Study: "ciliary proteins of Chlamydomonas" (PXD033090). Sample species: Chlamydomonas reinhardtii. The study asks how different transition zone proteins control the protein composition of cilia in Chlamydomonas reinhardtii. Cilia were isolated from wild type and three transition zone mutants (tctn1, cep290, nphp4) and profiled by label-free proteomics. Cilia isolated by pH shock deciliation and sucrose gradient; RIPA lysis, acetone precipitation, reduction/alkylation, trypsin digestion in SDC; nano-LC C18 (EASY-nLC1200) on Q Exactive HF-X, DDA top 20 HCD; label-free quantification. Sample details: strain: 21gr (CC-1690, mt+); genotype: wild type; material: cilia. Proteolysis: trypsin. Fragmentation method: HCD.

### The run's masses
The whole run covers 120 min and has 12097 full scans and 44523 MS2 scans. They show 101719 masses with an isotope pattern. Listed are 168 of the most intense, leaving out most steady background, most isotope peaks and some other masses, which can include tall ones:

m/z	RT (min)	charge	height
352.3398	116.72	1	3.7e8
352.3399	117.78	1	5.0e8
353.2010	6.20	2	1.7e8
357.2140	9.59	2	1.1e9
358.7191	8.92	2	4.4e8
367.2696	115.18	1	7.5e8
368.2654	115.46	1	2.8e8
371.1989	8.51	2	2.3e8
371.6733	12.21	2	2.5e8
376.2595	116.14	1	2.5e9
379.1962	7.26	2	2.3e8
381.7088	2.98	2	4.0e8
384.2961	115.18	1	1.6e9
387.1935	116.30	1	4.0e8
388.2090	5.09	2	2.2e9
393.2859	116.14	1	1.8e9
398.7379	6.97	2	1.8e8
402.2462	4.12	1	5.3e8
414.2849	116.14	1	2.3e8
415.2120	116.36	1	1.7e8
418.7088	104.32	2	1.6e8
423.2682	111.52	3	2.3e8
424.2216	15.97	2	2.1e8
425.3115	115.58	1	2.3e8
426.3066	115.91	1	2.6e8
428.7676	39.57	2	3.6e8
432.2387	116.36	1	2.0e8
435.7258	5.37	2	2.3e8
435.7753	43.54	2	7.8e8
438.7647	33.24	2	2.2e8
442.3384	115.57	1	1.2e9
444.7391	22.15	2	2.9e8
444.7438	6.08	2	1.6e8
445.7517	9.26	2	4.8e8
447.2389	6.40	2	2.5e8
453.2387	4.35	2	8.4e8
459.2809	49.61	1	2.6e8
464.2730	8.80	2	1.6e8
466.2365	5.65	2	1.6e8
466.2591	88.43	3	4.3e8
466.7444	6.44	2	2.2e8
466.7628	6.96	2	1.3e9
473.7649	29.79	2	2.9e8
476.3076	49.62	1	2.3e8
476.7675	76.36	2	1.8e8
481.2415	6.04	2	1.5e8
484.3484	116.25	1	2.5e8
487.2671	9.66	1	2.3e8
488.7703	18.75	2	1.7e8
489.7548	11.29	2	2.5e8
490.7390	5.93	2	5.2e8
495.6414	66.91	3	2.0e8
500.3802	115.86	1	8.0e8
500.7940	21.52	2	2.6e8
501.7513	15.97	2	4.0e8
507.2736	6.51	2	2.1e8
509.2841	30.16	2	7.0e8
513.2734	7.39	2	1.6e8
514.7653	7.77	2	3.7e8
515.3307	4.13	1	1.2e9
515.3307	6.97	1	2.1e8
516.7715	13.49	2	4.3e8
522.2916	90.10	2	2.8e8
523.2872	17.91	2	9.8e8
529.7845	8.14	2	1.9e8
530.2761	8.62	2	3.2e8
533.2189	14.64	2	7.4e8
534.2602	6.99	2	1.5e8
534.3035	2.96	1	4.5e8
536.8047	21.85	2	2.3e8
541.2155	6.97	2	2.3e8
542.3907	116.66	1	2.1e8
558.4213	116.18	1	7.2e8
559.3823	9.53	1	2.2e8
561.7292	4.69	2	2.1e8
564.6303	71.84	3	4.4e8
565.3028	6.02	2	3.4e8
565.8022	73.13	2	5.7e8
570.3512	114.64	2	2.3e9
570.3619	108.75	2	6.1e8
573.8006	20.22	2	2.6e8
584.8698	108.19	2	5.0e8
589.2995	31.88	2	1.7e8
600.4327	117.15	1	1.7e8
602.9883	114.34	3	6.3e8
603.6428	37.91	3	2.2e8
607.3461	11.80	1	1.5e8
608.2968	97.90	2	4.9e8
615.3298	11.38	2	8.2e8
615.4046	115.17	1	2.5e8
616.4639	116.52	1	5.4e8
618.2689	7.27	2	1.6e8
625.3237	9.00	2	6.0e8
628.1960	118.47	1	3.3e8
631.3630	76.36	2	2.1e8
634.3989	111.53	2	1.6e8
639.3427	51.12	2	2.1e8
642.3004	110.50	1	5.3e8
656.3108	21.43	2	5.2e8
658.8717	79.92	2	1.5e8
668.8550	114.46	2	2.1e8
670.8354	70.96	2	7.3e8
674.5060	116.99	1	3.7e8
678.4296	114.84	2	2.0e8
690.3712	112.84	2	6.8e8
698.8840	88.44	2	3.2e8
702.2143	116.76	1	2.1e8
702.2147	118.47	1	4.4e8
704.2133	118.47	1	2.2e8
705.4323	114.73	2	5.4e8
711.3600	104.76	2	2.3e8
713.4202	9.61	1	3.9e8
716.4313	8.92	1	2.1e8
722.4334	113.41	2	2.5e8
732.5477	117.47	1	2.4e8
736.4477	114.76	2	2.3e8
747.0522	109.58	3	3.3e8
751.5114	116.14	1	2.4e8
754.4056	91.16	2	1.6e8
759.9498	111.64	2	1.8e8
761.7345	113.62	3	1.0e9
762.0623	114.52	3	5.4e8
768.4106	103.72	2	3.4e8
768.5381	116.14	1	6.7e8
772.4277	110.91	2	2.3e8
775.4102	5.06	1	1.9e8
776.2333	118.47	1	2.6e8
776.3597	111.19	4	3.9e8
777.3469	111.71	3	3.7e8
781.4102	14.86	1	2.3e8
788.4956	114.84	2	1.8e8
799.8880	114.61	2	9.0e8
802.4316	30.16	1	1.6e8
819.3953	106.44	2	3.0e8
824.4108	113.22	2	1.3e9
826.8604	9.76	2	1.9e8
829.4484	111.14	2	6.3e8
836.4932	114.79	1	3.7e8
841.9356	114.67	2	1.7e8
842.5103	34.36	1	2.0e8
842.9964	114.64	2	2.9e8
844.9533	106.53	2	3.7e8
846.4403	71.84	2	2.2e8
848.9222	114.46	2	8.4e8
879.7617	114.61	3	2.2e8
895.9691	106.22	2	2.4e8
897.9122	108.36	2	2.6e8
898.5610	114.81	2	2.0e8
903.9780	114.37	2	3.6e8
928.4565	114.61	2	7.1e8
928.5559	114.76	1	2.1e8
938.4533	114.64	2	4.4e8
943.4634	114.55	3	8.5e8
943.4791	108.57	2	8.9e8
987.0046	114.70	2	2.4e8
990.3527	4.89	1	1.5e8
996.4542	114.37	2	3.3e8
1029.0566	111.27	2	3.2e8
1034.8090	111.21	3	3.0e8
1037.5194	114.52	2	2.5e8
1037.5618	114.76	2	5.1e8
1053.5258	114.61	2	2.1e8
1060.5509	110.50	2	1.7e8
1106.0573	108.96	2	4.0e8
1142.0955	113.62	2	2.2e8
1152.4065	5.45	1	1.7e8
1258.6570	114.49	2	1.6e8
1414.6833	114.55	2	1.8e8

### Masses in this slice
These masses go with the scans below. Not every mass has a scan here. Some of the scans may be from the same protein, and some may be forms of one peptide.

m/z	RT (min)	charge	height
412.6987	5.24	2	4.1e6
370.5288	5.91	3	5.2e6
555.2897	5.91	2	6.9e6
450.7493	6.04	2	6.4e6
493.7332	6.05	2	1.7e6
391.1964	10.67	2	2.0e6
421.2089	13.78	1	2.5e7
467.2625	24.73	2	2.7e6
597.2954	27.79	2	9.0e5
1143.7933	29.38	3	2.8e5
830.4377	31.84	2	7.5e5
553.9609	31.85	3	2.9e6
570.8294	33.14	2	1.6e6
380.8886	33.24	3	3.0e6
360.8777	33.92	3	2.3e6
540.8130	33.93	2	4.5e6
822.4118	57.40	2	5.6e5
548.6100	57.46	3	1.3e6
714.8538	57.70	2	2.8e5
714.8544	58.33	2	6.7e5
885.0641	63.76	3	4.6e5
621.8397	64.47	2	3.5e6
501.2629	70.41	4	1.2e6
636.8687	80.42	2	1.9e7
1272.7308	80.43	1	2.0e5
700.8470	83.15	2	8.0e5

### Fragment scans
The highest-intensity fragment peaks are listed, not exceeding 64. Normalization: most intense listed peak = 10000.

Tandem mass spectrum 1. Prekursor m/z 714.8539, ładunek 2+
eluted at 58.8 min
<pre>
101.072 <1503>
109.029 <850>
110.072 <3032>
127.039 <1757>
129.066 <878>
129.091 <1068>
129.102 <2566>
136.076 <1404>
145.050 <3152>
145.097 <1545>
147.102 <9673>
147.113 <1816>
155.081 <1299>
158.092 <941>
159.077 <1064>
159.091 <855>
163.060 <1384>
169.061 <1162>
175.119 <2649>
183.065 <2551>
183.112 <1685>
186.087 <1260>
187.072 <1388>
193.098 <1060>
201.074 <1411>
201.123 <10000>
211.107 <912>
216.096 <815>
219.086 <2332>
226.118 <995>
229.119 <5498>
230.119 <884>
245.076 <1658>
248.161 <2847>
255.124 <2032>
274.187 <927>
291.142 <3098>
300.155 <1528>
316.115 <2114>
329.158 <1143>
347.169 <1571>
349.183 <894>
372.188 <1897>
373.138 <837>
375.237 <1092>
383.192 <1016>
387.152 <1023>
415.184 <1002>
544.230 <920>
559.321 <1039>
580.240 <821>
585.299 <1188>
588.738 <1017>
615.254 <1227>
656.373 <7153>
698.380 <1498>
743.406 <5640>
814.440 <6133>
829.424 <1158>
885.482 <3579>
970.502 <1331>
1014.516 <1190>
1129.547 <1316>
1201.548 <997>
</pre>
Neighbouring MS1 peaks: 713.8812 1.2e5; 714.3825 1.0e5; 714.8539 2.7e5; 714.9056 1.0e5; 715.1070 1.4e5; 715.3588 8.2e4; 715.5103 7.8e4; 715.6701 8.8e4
Putative peptide: DIADEAASPPISSR
Probability correct: 99%
Other candidates: none
Identified fragments: y1 +R at 175.119, y3 +SS at 349.183, y5 +PI at 559.321, y6 +P at 656.373, y7 +S at 743.406, y8 +A at 814.440, y9 +A at 885.482, y10 +E at 1014.516, y11 +D at 1129.547, b2 +DI at 229.119, b3 +A at 300.155, b4 +D at 415.184, b5 +E at 544.230, b6 +A at 615.254, y1-NH3 at 158.092, b2-H2O at 211.107, a2 at 201.123, internal ADE at 316.115, internal ADEA at 387.152

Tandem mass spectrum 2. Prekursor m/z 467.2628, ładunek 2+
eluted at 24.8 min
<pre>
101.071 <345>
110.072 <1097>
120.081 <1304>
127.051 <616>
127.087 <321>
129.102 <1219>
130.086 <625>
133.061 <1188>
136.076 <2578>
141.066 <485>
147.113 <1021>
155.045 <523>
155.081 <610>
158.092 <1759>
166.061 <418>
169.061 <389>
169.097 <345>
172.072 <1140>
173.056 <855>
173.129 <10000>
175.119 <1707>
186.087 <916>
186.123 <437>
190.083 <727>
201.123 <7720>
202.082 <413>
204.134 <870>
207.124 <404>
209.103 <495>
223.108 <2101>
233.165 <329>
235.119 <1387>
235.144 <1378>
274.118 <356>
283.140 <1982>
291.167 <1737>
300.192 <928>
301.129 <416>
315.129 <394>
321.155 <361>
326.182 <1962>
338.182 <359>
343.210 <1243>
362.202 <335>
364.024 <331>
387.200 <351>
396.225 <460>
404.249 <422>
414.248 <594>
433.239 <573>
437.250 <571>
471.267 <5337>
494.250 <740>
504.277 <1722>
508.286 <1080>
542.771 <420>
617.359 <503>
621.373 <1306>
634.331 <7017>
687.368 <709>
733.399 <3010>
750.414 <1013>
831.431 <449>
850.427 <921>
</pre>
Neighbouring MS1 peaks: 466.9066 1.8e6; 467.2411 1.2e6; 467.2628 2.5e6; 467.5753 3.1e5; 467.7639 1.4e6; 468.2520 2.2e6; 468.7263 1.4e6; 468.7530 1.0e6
Putative peptide: SLVYGAPAR
Probability correct: 99%
Other candidates: none
Identified fragments: y1 +R at 175.119, y3 +PA at 343.210, y4 +A at 414.248, y5 +G at 471.267, y6 +Y at 634.331, y7 +V at 733.399, b2 +SL at 201.123, b3 +V at 300.192, y1-NH3 at 158.092, y3-NH3 at 326.182, a2 at 173.129, internal AP at 169.097, Imm-Y at 136.076
Likely co-fragmented peptide: LSNPHYGPEISGK, 3+, precursor 466.91. Ions: y1 at 147.113, y2 at 204.134, y3 at 291.167, y4 at 404.249, y7 at 687.368, y8 at 850.427

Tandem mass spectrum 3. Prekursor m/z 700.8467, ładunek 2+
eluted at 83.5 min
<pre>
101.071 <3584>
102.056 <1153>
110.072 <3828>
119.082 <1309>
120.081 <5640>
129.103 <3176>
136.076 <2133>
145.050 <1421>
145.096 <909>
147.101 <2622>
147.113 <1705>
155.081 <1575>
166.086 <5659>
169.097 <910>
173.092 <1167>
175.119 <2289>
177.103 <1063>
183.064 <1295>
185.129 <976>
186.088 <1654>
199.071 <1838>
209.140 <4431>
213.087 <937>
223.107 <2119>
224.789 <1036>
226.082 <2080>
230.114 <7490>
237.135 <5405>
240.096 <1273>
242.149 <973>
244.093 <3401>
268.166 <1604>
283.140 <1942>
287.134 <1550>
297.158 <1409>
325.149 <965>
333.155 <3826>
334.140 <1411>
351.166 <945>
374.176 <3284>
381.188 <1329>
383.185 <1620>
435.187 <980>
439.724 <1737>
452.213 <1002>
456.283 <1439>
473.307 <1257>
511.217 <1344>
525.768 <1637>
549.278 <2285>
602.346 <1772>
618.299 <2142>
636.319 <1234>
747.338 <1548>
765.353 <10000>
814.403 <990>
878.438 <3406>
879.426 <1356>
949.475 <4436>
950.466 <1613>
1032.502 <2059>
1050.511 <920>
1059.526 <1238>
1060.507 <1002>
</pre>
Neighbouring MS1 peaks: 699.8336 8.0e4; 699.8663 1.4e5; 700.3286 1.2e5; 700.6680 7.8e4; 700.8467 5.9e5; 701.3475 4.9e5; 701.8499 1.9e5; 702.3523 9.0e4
Putative peptide: HVSGPASELATQGF
Probability correct: 99%
Other candidates: none
Identified fragments: y1 +F at 166.086, y2 +G at 223.107, y3 +Q at 351.166, y4 +T at 452.213, b2 +HV at 237.135, b4 +SG at 381.188, b6 +PA at 549.278, b7 +S at 636.319, b8 +E at 765.353, b8^2 at 383.185, b9 +L at 878.438, b9^2 at 439.724, b10 +A at 949.475, b11 +T at 1050.511, b11^2 at 525.768, b13^2 +QG at 618.299, y3-H2O at 333.155, y3-NH3 at 334.140, y4-NH3 at 435.187, y11-H2O at 1059.526, y11-NH3 at 1060.507, b8-H2O at 747.338, b8-H2O^2 at 374.176, b11-H2O at 1032.502, a2 at 209.140, internal AT-CO at 145.096, internal GP at 155.081, internal PA at 169.097, internal AT at 173.092, internal LA at 185.129, internal QG at 186.088, internal TQ at 230.114, internal TQG at 287.134, Imm-Q at 101.071, Imm-E at 102.056, Imm-H at 110.072, Imm-F at 120.081

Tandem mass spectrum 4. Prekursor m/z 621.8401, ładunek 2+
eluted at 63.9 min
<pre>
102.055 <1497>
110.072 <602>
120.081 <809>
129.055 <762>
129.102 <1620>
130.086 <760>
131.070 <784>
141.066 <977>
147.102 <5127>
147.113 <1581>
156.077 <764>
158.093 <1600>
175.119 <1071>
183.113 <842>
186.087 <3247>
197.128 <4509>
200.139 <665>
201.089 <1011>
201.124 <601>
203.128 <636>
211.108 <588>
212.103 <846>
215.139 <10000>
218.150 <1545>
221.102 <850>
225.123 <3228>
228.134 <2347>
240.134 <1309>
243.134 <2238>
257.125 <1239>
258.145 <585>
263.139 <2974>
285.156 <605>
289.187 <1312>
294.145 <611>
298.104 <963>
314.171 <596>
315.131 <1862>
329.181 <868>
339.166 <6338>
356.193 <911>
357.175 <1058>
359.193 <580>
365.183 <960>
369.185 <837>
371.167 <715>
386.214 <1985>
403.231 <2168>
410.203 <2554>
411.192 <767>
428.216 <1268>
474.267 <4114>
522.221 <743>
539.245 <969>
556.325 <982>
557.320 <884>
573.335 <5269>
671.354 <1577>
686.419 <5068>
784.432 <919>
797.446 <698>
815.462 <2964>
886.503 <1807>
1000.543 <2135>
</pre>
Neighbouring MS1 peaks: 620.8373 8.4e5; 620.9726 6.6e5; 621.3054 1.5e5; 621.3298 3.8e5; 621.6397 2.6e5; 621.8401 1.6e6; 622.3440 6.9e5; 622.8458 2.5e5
Putative peptide: ELNAEIVANAAK
Probability correct: 99%
Other candidates: none
Identified fragments: y1 +K at 147.113, y2 +A at 218.150, y3 +A at 289.187, y4 +N at 403.231, y5 +A at 474.267, y6 +V at 573.335, y7 +I at 686.419, y8 +E at 815.462, y9 +A at 886.503, y10 +N at 1000.543, y11^2 +L at 557.320, b2 +EL at 243.134, b3 +N at 357.175, b4 +A at 428.216, y1-H2O at 129.102, y1-NH3 at 130.086, y2-H2O at 200.139, y2-NH3 at 201.124, y8-H2O at 797.446, b2-H2O at 225.123, b3-H2O at 339.166, b4-H2O at 410.203, b4-NH3 at 411.192, b5-H2O at 539.245, a1 at 102.055, a2 at 215.139, a3 at 329.181, internal NA-CO at 158.093, internal NA at 186.087, internal AE at 201.089, internal LN at 228.134, internal ANA at 257.125, internal VAN at 285.156, internal AEI at 314.171, internal NAE at 315.131, internal VANA at 356.193

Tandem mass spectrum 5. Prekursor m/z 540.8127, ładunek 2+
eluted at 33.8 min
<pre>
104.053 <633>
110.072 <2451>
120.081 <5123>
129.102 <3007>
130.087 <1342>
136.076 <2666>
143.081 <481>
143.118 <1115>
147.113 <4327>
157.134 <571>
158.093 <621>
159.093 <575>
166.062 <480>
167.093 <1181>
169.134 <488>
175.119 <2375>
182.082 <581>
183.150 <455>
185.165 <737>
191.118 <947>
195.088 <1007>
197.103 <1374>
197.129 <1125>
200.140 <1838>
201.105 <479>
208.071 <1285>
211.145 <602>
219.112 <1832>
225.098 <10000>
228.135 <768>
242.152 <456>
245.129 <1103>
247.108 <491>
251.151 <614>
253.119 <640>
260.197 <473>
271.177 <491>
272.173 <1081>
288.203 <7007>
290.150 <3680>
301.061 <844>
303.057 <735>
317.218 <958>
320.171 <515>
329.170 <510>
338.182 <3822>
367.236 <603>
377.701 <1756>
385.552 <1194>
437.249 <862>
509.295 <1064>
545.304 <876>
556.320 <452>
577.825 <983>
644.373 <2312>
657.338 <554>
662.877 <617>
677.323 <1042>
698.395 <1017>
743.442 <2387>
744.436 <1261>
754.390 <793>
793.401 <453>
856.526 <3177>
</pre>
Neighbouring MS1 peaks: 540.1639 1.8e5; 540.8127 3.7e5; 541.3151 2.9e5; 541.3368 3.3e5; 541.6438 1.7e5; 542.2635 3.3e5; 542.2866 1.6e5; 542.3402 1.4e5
Putative peptide: SHLVVAADLR
Probability correct: 99%
Other candidates: none
Identified fragments: y1 +R at 175.119, y2 +L at 288.203, y5 +AAD at 545.304, y6 +V at 644.373, y7 +V at 743.442, y8 +L at 856.526, b2 +SH at 225.098, b3 +L at 338.182, b4 +V at 437.249, y1-NH3 at 158.093, y2-NH3 at 271.177, b3-H2O at 320.171, a2 at 197.103, internal AA at 143.081, internal VAA at 242.152, internal HL at 251.151, Imm-H at 110.072

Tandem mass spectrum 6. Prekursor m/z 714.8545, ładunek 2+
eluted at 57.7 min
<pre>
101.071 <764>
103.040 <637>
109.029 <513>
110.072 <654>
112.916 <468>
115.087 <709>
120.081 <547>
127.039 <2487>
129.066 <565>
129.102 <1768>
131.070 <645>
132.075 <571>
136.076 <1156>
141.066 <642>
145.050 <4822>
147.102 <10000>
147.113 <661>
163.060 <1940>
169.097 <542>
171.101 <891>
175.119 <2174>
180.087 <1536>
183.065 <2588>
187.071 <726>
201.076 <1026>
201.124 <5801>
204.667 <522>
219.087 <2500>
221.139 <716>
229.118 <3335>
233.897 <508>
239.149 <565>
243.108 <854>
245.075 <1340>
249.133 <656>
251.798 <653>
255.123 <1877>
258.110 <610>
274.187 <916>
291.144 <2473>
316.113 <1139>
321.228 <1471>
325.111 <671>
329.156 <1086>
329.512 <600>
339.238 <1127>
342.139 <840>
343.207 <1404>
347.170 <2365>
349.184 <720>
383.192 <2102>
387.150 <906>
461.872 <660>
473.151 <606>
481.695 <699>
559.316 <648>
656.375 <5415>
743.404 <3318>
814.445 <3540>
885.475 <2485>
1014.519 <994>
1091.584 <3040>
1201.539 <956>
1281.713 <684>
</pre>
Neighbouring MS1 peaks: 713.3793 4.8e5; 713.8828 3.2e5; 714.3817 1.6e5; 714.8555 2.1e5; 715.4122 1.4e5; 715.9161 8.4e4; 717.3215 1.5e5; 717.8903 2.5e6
The same precursor as scan 1. The peaks in common include scan 1's y1, y3, y5, y6, y7, y8, y9 and y10.
Putative peptide: DIADEAASPPISSR
Probability correct: 99%
Other candidates: none
Identified fragments: y1 +R at 175.119, y3 +SS at 349.184, y5 +PI at 559.316, y6 +P at 656.375, y7 +S at 743.404, y8 +A at 814.445, y9 +A at 885.475, y10 +E at 1014.519, b2 +DI at 229.118, a2 at 201.124, internal ADE at 316.113, internal ADEA at 387.150

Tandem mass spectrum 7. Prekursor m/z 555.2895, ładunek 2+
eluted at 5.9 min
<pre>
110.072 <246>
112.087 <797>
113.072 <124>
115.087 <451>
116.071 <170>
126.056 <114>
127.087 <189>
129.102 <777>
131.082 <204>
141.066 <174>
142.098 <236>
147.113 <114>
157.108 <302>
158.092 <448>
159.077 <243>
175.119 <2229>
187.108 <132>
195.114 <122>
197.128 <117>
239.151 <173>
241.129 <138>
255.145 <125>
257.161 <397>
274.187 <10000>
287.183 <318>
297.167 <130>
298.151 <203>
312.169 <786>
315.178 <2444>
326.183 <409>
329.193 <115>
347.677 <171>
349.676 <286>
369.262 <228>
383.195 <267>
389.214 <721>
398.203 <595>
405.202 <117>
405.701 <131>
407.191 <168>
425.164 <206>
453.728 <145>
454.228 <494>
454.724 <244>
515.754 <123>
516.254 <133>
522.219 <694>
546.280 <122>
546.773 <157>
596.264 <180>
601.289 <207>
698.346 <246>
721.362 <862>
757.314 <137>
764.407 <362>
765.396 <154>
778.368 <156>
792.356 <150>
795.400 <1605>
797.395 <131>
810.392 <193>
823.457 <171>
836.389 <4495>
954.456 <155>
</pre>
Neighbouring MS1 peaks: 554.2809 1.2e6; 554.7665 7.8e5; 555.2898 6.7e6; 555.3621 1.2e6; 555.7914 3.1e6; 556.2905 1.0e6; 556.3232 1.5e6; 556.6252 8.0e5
Putative peptide: GTRPPPDDVR
Probability correct: 99%
Other candidates: none
Identified fragments: y1 +R at 175.119, y2 +V at 274.187, y3 +D at 389.214, y5 +PD at 601.289, y6 +P at 698.346, y6^2 at 349.676, y7 +P at 795.400, y7^2 at 398.203, b2 +GT at 159.077, b3 +R at 315.178, b5^2 +PP at 255.145, b7 +PD at 721.362, b8 +D at 836.389, y1-H2O at 157.108, y1-NH3 at 158.092, y2-NH3 at 257.161, y7-NH3 at 778.368, b2-H2O at 141.066, b3-H2O at 297.167, b3-NH3 at 298.151, a2 at 131.082, a3 at 287.183, precursor-H2O^2 at 546.280, precursor-NH3^2 at 546.773, internal PP at 195.114, internal PPPD at 407.191, internal PPDD at 425.164, internal PPPDD at 522.219, Imm-R-NH3 at 112.087

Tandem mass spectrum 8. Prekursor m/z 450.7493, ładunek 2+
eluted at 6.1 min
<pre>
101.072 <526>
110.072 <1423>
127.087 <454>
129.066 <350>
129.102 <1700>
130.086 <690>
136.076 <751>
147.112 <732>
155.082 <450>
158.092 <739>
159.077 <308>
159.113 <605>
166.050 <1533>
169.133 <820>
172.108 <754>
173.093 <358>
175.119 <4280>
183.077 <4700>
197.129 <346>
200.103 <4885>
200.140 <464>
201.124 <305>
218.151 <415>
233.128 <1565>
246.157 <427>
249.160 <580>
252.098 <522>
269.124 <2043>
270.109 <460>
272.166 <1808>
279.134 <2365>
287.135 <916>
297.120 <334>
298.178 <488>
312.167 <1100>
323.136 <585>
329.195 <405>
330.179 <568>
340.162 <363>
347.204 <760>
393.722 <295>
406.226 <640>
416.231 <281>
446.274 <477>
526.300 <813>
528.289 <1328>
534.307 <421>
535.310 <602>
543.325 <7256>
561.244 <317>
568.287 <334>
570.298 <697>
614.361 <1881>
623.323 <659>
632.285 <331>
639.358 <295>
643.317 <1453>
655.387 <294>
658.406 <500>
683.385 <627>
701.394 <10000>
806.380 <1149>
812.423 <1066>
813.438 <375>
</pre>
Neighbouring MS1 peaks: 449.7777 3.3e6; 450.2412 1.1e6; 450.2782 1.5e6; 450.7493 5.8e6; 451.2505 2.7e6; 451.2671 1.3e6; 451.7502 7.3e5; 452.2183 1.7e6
Putative peptide: AQSAPVTAR
Probability correct: 99%
Other candidates: none
Identified fragments: y1 +R at 175.119, y2 +A at 246.157, y3 +T at 347.204, y4 +V at 446.274, y5 +P at 543.325, y5^2 at 272.166, y6 +A at 614.361, y7 +S at 701.394, b2 +AQ at 200.103, b3 +S at 287.135, y1-NH3 at 158.092, y3-H2O at 329.195, y3-NH3 at 330.179, y5-NH3 at 526.300, y7-H2O at 683.385, y8-NH3 at 812.423, y8-H2O^2 at 406.226, b2-NH3 at 183.077, b3-H2O at 269.124, b3-NH3 at 270.109, b4-H2O at 340.162, a2 at 172.108, internal TA-H2O at 155.082, internal SA at 159.077, internal PV-CO at 169.133, internal TA at 173.093, internal PV at 197.129, internal VT at 201.124, internal PVT at 298.178, Imm-Q at 101.072

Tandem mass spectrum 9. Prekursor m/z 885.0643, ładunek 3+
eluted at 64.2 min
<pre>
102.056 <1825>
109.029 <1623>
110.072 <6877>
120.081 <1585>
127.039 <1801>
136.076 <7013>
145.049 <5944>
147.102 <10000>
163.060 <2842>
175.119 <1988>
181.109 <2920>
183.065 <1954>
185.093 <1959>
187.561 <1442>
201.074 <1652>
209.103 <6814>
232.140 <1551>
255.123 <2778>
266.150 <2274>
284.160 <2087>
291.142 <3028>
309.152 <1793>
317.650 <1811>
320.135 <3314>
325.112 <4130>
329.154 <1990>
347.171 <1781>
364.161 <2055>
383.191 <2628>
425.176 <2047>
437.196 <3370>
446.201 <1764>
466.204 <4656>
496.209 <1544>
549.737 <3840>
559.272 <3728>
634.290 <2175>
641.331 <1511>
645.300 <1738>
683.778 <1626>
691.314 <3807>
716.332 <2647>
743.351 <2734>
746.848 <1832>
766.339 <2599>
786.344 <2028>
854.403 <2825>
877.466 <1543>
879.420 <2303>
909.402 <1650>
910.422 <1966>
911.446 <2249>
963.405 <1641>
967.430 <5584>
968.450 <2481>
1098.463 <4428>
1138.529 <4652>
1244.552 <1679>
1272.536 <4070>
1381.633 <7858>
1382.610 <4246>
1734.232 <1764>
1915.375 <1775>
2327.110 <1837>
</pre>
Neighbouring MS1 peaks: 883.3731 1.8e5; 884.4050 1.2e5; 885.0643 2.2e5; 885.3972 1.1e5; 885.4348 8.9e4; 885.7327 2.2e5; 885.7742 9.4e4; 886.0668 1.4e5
Putative peptide: HAEQPASTSYAEPSVMGGHASYYGR
Probability correct: 99%
Other candidates: none
Identified fragments: y1 +R at 175.119, y2 +G at 232.140, y5 +SYY at 645.300, y6 +A at 716.332, y8 +GH at 910.422, y9 +G at 967.430, y10 +M at 1098.463, y10^2 at 549.737, y13 +PSV at 1381.633, y13^2 at 691.314, b2 +HA at 209.103, b4 +EQ at 466.204, b6 +PA at 634.290, b6^2 at 317.650, b9 +STS at 909.402, b12 +YAE at 1272.536, y14-H2O^2 at 746.848, b3-H2O at 320.135, b9-H2O^2 at 446.201, a2 at 181.109, a12 at 1244.552, internal PS at 185.093, internal PSV-H2O at 266.150, internal PSV at 284.160, Imm-E at 102.056, Imm-H at 110.072, Imm-Y at 136.076

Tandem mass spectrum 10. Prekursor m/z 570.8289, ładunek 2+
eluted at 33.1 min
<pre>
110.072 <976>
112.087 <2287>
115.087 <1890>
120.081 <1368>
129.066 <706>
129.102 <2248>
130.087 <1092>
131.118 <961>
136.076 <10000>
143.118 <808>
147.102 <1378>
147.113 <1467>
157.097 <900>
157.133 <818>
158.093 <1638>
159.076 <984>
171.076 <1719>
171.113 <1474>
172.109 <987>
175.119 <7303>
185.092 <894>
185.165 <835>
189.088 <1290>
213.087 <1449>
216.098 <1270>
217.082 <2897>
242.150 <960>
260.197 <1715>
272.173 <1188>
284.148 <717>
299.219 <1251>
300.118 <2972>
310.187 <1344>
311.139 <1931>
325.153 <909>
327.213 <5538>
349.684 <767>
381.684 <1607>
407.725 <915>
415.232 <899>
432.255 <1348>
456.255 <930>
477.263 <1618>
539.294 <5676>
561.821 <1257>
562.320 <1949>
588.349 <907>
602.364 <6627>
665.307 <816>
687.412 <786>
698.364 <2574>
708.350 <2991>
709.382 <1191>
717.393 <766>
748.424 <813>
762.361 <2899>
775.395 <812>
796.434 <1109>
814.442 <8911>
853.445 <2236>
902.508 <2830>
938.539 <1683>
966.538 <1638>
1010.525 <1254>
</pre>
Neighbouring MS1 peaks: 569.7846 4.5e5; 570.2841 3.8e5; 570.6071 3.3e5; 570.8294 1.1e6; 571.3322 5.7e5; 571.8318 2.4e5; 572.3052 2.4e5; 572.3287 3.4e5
Putative peptide: LGRPDGISGLR
Probability correct: 99%
Other candidates: none
Identified fragments: y1 +R at 175.119, y4 +SGL at 432.255, y6 +GI at 602.364, y7 +D at 717.393, y8 +P at 814.442, y8^2 at 407.725, b2 +LG at 171.113, b3 +R at 327.213, b5 +PD at 539.294, b8 +GIS at 796.434, b9 +G at 853.445, b10 +L at 966.538, y1-NH3 at 158.093, y4-NH3 at 415.232, y9-NH3^2 at 477.263, b3-NH3 at 310.187, a2 at 143.118, a3 at 299.219, a10 at 938.539, precursor-H2O^2 at 561.821, precursor-NH3^2 at 562.320, internal PD-CO at 185.092, internal PD at 213.087, Imm-R-NH3 at 112.087

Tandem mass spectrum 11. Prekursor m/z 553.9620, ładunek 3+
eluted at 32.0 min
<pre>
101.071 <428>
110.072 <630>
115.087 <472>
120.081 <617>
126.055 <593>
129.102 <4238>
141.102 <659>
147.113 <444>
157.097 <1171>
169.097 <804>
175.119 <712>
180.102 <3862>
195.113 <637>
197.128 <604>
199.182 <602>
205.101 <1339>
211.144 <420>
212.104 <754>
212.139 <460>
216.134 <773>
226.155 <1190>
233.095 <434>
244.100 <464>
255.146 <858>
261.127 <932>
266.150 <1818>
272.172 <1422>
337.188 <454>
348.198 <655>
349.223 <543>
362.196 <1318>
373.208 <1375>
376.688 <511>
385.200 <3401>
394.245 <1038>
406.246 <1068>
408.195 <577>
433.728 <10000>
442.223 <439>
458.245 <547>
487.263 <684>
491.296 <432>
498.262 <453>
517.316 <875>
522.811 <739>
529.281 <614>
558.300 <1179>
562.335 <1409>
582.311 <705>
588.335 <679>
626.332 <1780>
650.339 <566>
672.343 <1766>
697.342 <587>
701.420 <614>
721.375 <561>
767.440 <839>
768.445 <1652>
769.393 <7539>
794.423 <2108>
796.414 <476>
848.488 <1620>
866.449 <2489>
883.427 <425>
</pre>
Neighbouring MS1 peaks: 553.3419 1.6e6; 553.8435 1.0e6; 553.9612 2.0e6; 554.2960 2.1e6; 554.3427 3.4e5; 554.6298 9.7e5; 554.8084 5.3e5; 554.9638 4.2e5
Putative peptide: TMKPPAPAPPNASQPR
Probability correct: 99%
Other candidates: none
Identified fragments: y1 +R at 175.119, y2 +P at 272.172, y4 +SQ at 487.263, y5 +A at 558.300, y6 +N at 672.343, y7 +P at 769.393, y7^2 at 385.200, y8 +P at 866.449, y8^2 at 433.728, y13^2 at 650.339, b2 +TM at 233.095, b4 +KP at 458.245, b6 +PA at 626.332, b7^2 +P at 362.196, b8 +A at 794.423, y2-NH3 at 255.146, y7-NH3^2 at 376.688, a2 at 205.101, internal PA-CO at 141.102, internal PA at 169.097, internal PP at 195.113, internal PN at 212.104, internal KP at 226.155, internal PPA at 266.150, internal PAPA at 337.188, internal KPPA at 394.245, Imm-Q at 101.071

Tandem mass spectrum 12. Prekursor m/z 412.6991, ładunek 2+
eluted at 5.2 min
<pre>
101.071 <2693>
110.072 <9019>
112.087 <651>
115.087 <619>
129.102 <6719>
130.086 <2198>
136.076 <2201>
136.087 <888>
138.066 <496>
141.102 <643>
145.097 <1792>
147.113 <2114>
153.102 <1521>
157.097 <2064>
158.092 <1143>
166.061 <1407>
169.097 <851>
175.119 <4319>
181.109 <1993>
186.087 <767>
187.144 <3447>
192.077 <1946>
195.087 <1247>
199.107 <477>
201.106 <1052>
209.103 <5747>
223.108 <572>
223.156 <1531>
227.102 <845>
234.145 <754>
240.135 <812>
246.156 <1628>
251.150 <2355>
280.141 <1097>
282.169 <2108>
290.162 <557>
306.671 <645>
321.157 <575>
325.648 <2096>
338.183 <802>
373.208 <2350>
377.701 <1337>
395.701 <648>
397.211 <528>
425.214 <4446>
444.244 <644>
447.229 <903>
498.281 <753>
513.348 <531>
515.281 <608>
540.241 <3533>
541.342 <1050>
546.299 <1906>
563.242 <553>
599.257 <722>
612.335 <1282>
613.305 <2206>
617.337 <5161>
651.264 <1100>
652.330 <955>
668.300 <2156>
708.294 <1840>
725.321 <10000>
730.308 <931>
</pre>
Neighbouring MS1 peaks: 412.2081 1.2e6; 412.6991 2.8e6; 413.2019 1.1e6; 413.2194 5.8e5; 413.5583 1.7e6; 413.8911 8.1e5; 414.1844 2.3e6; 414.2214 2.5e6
Putative peptide: VGQDSYR
Probability correct: 99%
Other candidates: none
Identified fragments: y1 +R at 175.119, y2 +Y at 338.183, y3 +S at 425.214, y4 +D at 540.241, y5 +Q at 668.300, y6 +G at 725.321, b2 +VG at 157.097, y1-NH3 at 158.092, y2-NH3 at 321.157, y5-H2O^2 at 325.648, y6-NH3 at 708.294, a2 at 129.102, Imm-Q at 101.071, Imm-R-NH3 at 112.087, Imm-Y at 136.076

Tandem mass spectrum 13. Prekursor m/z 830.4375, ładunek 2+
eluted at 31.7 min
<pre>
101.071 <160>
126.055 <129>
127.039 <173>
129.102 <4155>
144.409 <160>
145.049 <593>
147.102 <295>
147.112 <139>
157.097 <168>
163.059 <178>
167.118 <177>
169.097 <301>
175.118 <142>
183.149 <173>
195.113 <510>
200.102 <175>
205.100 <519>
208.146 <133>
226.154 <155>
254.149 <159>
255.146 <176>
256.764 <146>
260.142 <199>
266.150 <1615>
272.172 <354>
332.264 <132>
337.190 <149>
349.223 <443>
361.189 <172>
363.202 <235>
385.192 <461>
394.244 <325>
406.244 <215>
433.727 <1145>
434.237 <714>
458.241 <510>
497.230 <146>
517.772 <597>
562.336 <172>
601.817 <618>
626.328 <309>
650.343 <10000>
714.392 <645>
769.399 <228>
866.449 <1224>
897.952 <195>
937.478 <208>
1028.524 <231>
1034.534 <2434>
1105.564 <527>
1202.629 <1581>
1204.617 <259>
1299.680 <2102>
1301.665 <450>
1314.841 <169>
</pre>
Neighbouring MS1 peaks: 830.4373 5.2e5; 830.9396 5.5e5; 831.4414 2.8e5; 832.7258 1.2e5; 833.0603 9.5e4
The same neutral mass as scan 11, in a different charge state and at about the same time. The peaks in common include scan 11's b4, b6, y1, y2, y7, y8, y8^2 and y13^2.
Putative peptide: TMKPPAPAPPNASQPR
Probability correct: 99%
Other candidates: none
Identified fragments: y1 +R at 175.118, y2 +P at 272.172, y7 at 769.399, y8 +P at 866.449, y8^2 at 433.727, y9 +A at 937.478, y10 +P at 1034.534, y10^2 at 517.772, y11 +A at 1105.564, y12 +P at 1202.629, y12^2 at 601.817, y13 +P at 1299.680, y13^2 at 650.343, y14^2 +K at 714.392, b3 +TMK at 361.189, b4 +P at 458.241, b6 +PA at 626.328, y2-NH3 at 255.146, a2 at 205.100, internal PP-CO at 167.118, internal PA at 169.097, internal PP at 195.113, internal KP at 226.154, internal MK at 260.142, internal PPA at 266.150, internal PPAP at 363.202, internal KPPA at 394.244, internal PPAPA at 434.237, Imm-Q at 101.071

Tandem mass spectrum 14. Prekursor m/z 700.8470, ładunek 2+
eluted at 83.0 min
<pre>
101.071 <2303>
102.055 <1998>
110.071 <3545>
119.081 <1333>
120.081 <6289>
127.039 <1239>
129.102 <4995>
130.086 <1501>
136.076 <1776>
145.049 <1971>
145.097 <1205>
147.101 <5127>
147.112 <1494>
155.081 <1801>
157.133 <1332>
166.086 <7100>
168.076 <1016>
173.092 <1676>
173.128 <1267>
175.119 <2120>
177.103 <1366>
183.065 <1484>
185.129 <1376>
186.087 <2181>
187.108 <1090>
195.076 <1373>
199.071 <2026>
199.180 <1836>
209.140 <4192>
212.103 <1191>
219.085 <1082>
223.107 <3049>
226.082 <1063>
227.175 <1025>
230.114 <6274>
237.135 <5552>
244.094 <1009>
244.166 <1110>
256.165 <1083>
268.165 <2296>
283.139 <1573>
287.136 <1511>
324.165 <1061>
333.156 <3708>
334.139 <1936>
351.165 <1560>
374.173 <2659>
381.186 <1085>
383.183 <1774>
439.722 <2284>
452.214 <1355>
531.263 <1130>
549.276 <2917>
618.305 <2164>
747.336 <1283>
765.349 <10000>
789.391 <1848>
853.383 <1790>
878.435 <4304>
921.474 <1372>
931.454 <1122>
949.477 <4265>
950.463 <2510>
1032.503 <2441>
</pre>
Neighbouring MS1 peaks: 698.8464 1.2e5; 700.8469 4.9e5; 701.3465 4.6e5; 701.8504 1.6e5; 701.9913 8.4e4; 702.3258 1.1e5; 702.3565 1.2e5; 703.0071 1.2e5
Same precursor as scan 3. The peaks in common include scan 3's b9, b9^2, b10, b13^2, y1, y2, y3 and y4.
Putative peptide: HVSGPASELATQGF
Probability correct: 99%
Other candidates: none
Identified fragments: y1 +F at 166.086, y2 +G at 223.107, y3 +Q at 351.165, y4 +T at 452.214, b2 +HV at 237.135, b3 +S at 324.165, b4 +G at 381.186, b6 +PA at 549.276, b8 +SE at 765.349, b8^2 at 383.183, b9 +L at 878.435, b9^2 at 439.722, b10 +A at 949.477, b13^2 +TQG at 618.305, y3-H2O at 333.156, y3-NH3 at 334.139, b6-H2O at 531.263, b8-H2O at 747.336, b8-H2O^2 at 374.173, b10-H2O at 931.454, b11-H2O at 1032.503, a2 at 209.140, a10 at 921.474, internal AT-CO at 145.097, internal GP at 155.081, internal LA-CO at 157.133, internal AT at 173.092, internal LA at 185.129, internal QG at 186.087, internal VS at 187.108, internal TQ-H2O at 212.103, internal TQ at 230.114, internal TQG at 287.136, Imm-Q at 101.071, Imm-E at 102.055, Imm-H at 110.071, Imm-F at 120.081

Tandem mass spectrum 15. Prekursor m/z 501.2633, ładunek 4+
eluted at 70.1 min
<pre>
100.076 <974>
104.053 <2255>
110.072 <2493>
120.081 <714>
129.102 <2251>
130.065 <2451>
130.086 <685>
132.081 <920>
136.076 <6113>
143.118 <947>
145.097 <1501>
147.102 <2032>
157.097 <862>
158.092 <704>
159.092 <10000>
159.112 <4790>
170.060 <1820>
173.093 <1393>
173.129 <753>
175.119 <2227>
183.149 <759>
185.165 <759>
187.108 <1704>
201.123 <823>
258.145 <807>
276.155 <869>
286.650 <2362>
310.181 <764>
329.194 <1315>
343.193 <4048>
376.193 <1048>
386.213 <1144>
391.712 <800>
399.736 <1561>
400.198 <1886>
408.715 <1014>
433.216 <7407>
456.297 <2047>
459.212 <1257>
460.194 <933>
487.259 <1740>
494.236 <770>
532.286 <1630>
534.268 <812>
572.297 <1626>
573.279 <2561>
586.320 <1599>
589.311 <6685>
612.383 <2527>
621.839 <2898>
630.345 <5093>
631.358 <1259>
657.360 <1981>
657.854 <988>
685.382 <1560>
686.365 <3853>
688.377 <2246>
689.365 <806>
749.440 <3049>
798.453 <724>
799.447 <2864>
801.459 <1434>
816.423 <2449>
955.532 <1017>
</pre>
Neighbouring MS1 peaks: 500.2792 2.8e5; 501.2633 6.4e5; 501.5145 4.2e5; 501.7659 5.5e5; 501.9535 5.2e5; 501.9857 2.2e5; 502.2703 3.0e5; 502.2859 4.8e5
Putative peptide: ATGTLNMAAGEVHHGVPLAR
Probability correct: 90%
Other candidates: none
Identified fragments: y1 +R at 175.119, y4 +PLA at 456.297, y6 +GV at 612.383, y7 +H at 749.440, y9^3 +VH at 329.194, y11^2 +GE at 586.320, y12^2 +A at 621.839, y13^2 +A at 657.360, b2 +AT at 173.093, y1-NH3 at 158.092, a2 at 145.097, Imm-M at 104.053, Imm-H at 110.072
Likely co-fragmented peptide: QPGGHLLLVGVGGSGR, 3+, precursor 501.95. Ions: y4 at 376.193, y5 at 433.216, y6 at 532.286, y8 at 688.377, y9 at 801.459

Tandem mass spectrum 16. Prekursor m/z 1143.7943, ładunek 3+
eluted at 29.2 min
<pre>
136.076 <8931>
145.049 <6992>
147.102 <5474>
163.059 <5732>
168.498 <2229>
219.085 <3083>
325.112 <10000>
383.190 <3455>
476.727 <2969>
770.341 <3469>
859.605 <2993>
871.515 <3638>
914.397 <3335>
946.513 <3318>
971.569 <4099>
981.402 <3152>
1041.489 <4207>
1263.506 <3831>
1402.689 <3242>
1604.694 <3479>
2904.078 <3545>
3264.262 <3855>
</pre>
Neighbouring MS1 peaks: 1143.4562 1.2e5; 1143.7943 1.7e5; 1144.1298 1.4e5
Putative peptide: unidentified

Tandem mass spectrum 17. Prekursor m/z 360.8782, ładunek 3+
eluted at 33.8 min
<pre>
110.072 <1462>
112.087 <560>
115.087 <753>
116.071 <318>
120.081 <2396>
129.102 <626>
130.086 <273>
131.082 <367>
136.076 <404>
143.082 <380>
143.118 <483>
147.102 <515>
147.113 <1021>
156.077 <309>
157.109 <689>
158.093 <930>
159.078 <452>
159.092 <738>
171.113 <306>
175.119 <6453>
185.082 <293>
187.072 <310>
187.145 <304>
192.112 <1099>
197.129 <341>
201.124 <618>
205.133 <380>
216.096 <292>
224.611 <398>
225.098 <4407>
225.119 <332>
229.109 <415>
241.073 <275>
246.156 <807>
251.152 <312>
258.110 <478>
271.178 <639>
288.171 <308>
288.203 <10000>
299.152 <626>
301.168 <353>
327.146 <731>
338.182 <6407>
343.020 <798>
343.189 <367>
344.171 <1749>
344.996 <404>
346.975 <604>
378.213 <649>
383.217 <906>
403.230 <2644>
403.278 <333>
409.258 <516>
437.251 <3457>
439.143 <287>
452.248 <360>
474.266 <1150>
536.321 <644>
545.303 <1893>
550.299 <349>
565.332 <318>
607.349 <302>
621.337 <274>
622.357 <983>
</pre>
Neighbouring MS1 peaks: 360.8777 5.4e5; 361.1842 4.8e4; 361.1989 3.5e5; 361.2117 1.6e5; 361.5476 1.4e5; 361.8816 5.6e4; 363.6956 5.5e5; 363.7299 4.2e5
Same neutral mass as scan 5, at another charge and at about the same time. The peaks in common include scan 5's b2, b3, b4, y1, y2 and y5.
Putative peptide: SHLVVAADLR
Probability correct: 99%
Other candidates: none
Identified fragments: y1 +R at 175.119, y2 +L at 288.203, y3 +D at 403.230, y4 +A at 474.266, y5 +A at 545.303, b2 +SH at 225.098, b3 +L at 338.182, b4 +V at 437.251, b5 +V at 536.321, y1-H2O at 157.109, y1-NH3 at 158.093, y2-NH3 at 271.178, a4 at 409.258, internal AA-CO at 115.087, internal AA at 143.082, internal VA-CO at 143.118, internal AD-CO at 159.078, internal VA at 171.113, internal AD at 187.072, internal HL at 251.152, internal AAD at 258.110, Imm-H at 110.072, Imm-R-NH3 at 112.087

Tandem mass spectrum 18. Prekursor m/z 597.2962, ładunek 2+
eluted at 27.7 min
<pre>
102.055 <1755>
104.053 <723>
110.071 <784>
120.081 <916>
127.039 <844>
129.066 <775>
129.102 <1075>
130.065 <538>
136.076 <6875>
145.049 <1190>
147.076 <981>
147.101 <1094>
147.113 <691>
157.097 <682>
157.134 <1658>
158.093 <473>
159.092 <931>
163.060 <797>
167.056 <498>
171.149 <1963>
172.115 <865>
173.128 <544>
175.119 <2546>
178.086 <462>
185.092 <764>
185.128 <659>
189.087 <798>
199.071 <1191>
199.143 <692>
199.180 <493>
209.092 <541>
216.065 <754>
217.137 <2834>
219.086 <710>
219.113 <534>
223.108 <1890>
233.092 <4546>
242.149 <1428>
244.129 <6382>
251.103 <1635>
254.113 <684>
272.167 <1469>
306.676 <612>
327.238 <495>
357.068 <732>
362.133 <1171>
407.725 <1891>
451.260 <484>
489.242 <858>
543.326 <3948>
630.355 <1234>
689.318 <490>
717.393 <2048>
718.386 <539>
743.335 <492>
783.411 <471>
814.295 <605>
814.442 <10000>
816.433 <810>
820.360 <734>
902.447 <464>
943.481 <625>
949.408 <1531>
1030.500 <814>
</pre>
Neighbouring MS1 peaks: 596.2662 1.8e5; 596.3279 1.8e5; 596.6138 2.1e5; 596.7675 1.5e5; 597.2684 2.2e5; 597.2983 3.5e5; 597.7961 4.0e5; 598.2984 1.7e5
Putative peptide: YSEPSSPSALR
Probability correct: 99%
Other candidates: none
Identified fragments: y1 +R at 175.119, y5 at 543.326, y5^2 at 272.167, y6 +S at 630.355, y7 +S at 717.393, y8 +P at 814.442, y8^2 at 407.725, y9 +E at 943.481, b2 +YS at 251.103, y1-NH3 at 158.093, y6-H2O^2 at 306.676, b2-H2O at 233.092, b3-H2O at 362.133, a2 at 223.108, internal PS-CO at 157.097, internal AL-CO at 157.134, internal PS at 185.092, internal AL at 185.128, Imm-E at 102.055, Imm-Y at 136.076

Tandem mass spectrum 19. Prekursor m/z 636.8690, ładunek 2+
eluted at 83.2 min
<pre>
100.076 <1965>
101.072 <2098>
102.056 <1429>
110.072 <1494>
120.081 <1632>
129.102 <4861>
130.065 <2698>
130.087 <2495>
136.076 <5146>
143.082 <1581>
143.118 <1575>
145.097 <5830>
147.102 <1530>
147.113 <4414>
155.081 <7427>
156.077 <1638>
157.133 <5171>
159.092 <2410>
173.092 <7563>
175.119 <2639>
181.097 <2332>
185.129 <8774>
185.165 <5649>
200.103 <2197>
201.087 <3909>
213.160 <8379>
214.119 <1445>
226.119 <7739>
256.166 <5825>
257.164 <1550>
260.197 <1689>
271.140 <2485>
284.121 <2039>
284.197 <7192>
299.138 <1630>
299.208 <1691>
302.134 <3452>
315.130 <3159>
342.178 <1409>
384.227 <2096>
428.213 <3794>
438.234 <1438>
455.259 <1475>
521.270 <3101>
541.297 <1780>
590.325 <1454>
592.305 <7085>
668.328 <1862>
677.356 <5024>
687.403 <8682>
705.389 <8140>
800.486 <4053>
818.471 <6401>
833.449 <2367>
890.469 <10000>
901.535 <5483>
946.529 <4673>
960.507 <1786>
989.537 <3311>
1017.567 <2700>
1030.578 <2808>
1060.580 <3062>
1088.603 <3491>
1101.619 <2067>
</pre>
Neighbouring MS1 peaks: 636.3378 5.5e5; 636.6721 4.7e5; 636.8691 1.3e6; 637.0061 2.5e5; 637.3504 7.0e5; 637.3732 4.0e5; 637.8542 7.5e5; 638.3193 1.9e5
Putative peptide: IAAAQLLATTSGR
Probability correct: 99%
Other candidates: none
Identified fragments: y1 +R at 175.119, y5 at 521.270, y6 +A at 592.305, y7 +L at 705.389, y8 +L at 818.471, y9 +Q at 946.529, y10 +A at 1017.567, y11 +A at 1088.603, b2 +IA at 185.129, b3 +A at 256.166, b5 +AQ at 455.259, b5-NH3 at 438.234, a2 at 157.133, internal AAA at 214.119, internal AAQ at 271.140, internal AAAQ at 342.178, internal AAQL at 384.227, Imm-Q at 101.072
Likely co-fragmented peptide: ATAETIGEQLIK, 2+, precursor 637.35. Ions: y1 at 147.113, b2 at 173.092, y2 at 260.197, y6 at 687.403, y7 at 800.486, y8 at 901.535, y9 at 1030.578, y10 at 1101.619

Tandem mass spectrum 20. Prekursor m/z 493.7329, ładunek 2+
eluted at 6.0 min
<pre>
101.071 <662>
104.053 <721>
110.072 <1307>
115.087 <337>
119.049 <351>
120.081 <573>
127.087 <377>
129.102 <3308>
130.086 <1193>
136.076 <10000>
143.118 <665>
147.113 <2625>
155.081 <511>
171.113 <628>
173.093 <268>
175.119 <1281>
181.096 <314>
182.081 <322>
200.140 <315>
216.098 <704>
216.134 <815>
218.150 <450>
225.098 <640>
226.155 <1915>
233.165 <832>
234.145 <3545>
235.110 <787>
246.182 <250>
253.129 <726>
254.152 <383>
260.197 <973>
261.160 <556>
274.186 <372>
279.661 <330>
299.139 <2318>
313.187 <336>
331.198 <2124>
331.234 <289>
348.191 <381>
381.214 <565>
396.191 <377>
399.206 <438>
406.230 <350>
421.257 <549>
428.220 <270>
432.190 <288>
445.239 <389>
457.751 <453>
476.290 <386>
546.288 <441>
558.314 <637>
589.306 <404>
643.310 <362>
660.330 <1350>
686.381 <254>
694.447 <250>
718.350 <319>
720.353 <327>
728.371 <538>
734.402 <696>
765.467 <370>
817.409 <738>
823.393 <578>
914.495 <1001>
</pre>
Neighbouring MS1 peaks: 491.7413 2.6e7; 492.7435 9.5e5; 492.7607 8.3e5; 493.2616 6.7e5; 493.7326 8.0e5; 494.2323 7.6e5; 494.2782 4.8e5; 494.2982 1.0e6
Putative peptide: YYNTNPSK
Probability correct: 99%
Other candidates: none
Identified fragments: y1 +K at 147.113, y2 +S at 234.145, y3 +P at 331.198, y4 +N at 445.239, y5 +T at 546.288, y6 +N at 660.330, y7 +Y at 823.393, y1-H2O at 129.102, y1-NH3 at 130.086, y2-H2O at 216.134, y3-H2O at 313.187, y6-NH3 at 643.310, a2 at 299.139, internal NT at 216.098, Imm-Y at 136.076

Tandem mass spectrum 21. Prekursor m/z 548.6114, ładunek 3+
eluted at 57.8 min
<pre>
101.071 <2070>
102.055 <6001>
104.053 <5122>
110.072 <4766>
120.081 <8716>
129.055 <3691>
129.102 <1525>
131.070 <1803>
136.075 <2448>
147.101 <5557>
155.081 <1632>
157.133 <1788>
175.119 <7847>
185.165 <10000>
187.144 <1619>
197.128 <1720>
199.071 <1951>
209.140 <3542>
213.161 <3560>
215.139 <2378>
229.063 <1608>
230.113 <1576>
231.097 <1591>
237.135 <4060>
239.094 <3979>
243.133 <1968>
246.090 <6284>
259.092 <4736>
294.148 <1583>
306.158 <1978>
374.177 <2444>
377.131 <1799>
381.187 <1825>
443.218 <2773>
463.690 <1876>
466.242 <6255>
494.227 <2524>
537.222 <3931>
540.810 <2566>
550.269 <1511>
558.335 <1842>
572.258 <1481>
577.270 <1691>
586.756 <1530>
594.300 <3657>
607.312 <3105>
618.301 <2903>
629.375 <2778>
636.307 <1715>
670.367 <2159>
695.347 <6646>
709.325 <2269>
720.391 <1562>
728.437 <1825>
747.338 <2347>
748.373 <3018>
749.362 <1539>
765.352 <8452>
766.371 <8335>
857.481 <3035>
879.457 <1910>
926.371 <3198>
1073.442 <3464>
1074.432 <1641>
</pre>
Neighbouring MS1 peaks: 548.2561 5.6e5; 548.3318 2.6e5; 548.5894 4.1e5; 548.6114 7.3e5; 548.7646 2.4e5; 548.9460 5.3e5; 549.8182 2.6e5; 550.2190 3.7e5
Relative to scan 14, this peptide measures about 243.13 Da heavier. Shared peaks include scan 14's b2, b4, b8 and b13^2. Moved by the same mass: that scan's y2 to 466.242 (y4 here), y3 to 594.300 (y5 here), y4 to 695.347 (y6 here).
Putative peptide: HVSGPASELATQGFSR
Probability correct: 99%
Other candidates: none
Identified fragments: y1 +R at 175.119, y4 +GFS at 466.242, y5 +Q at 594.300, y6 +T at 695.347, y7 +A at 766.371, y8 +L at 879.457, b2 +HV at 237.135, b4 +SG at 381.187, b7 +PAS at 636.307, b8 +E at 765.352, b13^2 at 618.301, y5-NH3 at 577.270, y7-H2O at 748.373, y7-NH3 at 749.362, b3-H2O at 306.158, b8-H2O at 747.338, b8-H2O^2 at 374.177, a2 at 209.140, internal GP at 155.081, internal EL-CO at 215.139, internal TQ at 230.113, internal EL at 243.133, Imm-Q at 101.071, Imm-E at 102.055, Imm-H at 110.072, Imm-F at 120.081

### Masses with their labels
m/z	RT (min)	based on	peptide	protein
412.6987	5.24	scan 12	VGQDSYR	Uncharacterized protein (A8IKV8)
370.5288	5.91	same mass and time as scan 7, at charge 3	GTRPPPDDVR	Uncharacterized protein (A8IKV8)
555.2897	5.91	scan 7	GTRPPPDDVR	Uncharacterized protein (A8IKV8)
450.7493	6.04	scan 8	AQSAPVTAR	Uncharacterized protein (A8IEU5)
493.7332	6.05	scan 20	YYNTNPSK	Uncharacterized protein (A8IEU5)
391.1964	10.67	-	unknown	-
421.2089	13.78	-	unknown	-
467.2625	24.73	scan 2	SLVYGAPAR	Uncharacterized protein (A8IKV8)
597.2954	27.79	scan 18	YSEPSSPSALR	Uncharacterized protein (A8IEU5)
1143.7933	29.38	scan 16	unknown	-
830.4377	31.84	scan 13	TMKPPAPAPPNASQPR	Cilia- and flagella-associated protein 58 central coiled coil domain-containing protein (A8HUA7)
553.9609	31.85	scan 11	TMKPPAPAPPNASQPR	Cilia- and flagella-associated protein 58 central coiled coil domain-containing protein (A8HUA7)
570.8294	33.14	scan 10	LGRPDGISGLR	Uncharacterized protein (A8IKV8)
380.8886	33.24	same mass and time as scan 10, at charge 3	LGRPDGISGLR	Uncharacterized protein (A8IKV8)
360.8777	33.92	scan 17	SHLVVAADLR	Uncharacterized protein (A8IEU5)
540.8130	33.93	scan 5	SHLVVAADLR	Uncharacterized protein (A8IEU5)
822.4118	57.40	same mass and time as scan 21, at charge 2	HVSGPASELATQGFSR	Uncharacterized protein (A8IKV8)
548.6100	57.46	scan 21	HVSGPASELATQGFSR	Uncharacterized protein (A8IKV8)
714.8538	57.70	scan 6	DIADEAASPPISSR	Uncharacterized protein (A8IEU5)
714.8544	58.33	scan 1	DIADEAASPPISSR	Uncharacterized protein (A8IEU5)
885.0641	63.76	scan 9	HAEQPASTSYAEPSVMGGHASYYGR	Uncharacterized protein (A8IKV8)
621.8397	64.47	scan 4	ELNAEIVANAAK	Cilia- and flagella-associated protein 58 central coiled coil domain-containing protein (A8HUA7)
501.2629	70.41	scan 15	ATGTLNMAAGEVHHGVPLAR	Uncharacterized protein (A8IEU5)
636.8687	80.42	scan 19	IAAAQLLATTSGR	Uncharacterized protein (A8IEU5)
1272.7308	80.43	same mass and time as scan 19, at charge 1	IAAAQLLATTSGR	Uncharacterized protein (A8IEU5)
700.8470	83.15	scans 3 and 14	HVSGPASELATQGF	Uncharacterized protein (A8IKV8)

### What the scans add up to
- Scans 1, 5, 6, 8, 15, 17, 18, 19 and 20: 7 peptides of Uncharacterized protein (CHLRE_03g169750v5, A8IEU5). These scans cover residues 4-11, 145-164, 184-197, 435-445, 454-466, 545-553 and 588-597 of its 606 residues.
- Scans 2, 3, 7, 9, 10, 12, 14 and 21: 7 peptides of Uncharacterized protein (CHLRE_12g511750v5, A8IKV8). These scans cover residues 43-58, 73-97, 144-153, 168-178, 197-203 and 212-220 of its 287 residues.
- Scans 4, 11 and 13: 2 peptides of Cilia- and flagella-associated protein 58 central coiled coil domain-containing protein (CHLRE_13g584400v5, A8HUA7). These scans cover residues 69-80 and 843-858 of its 868 residues.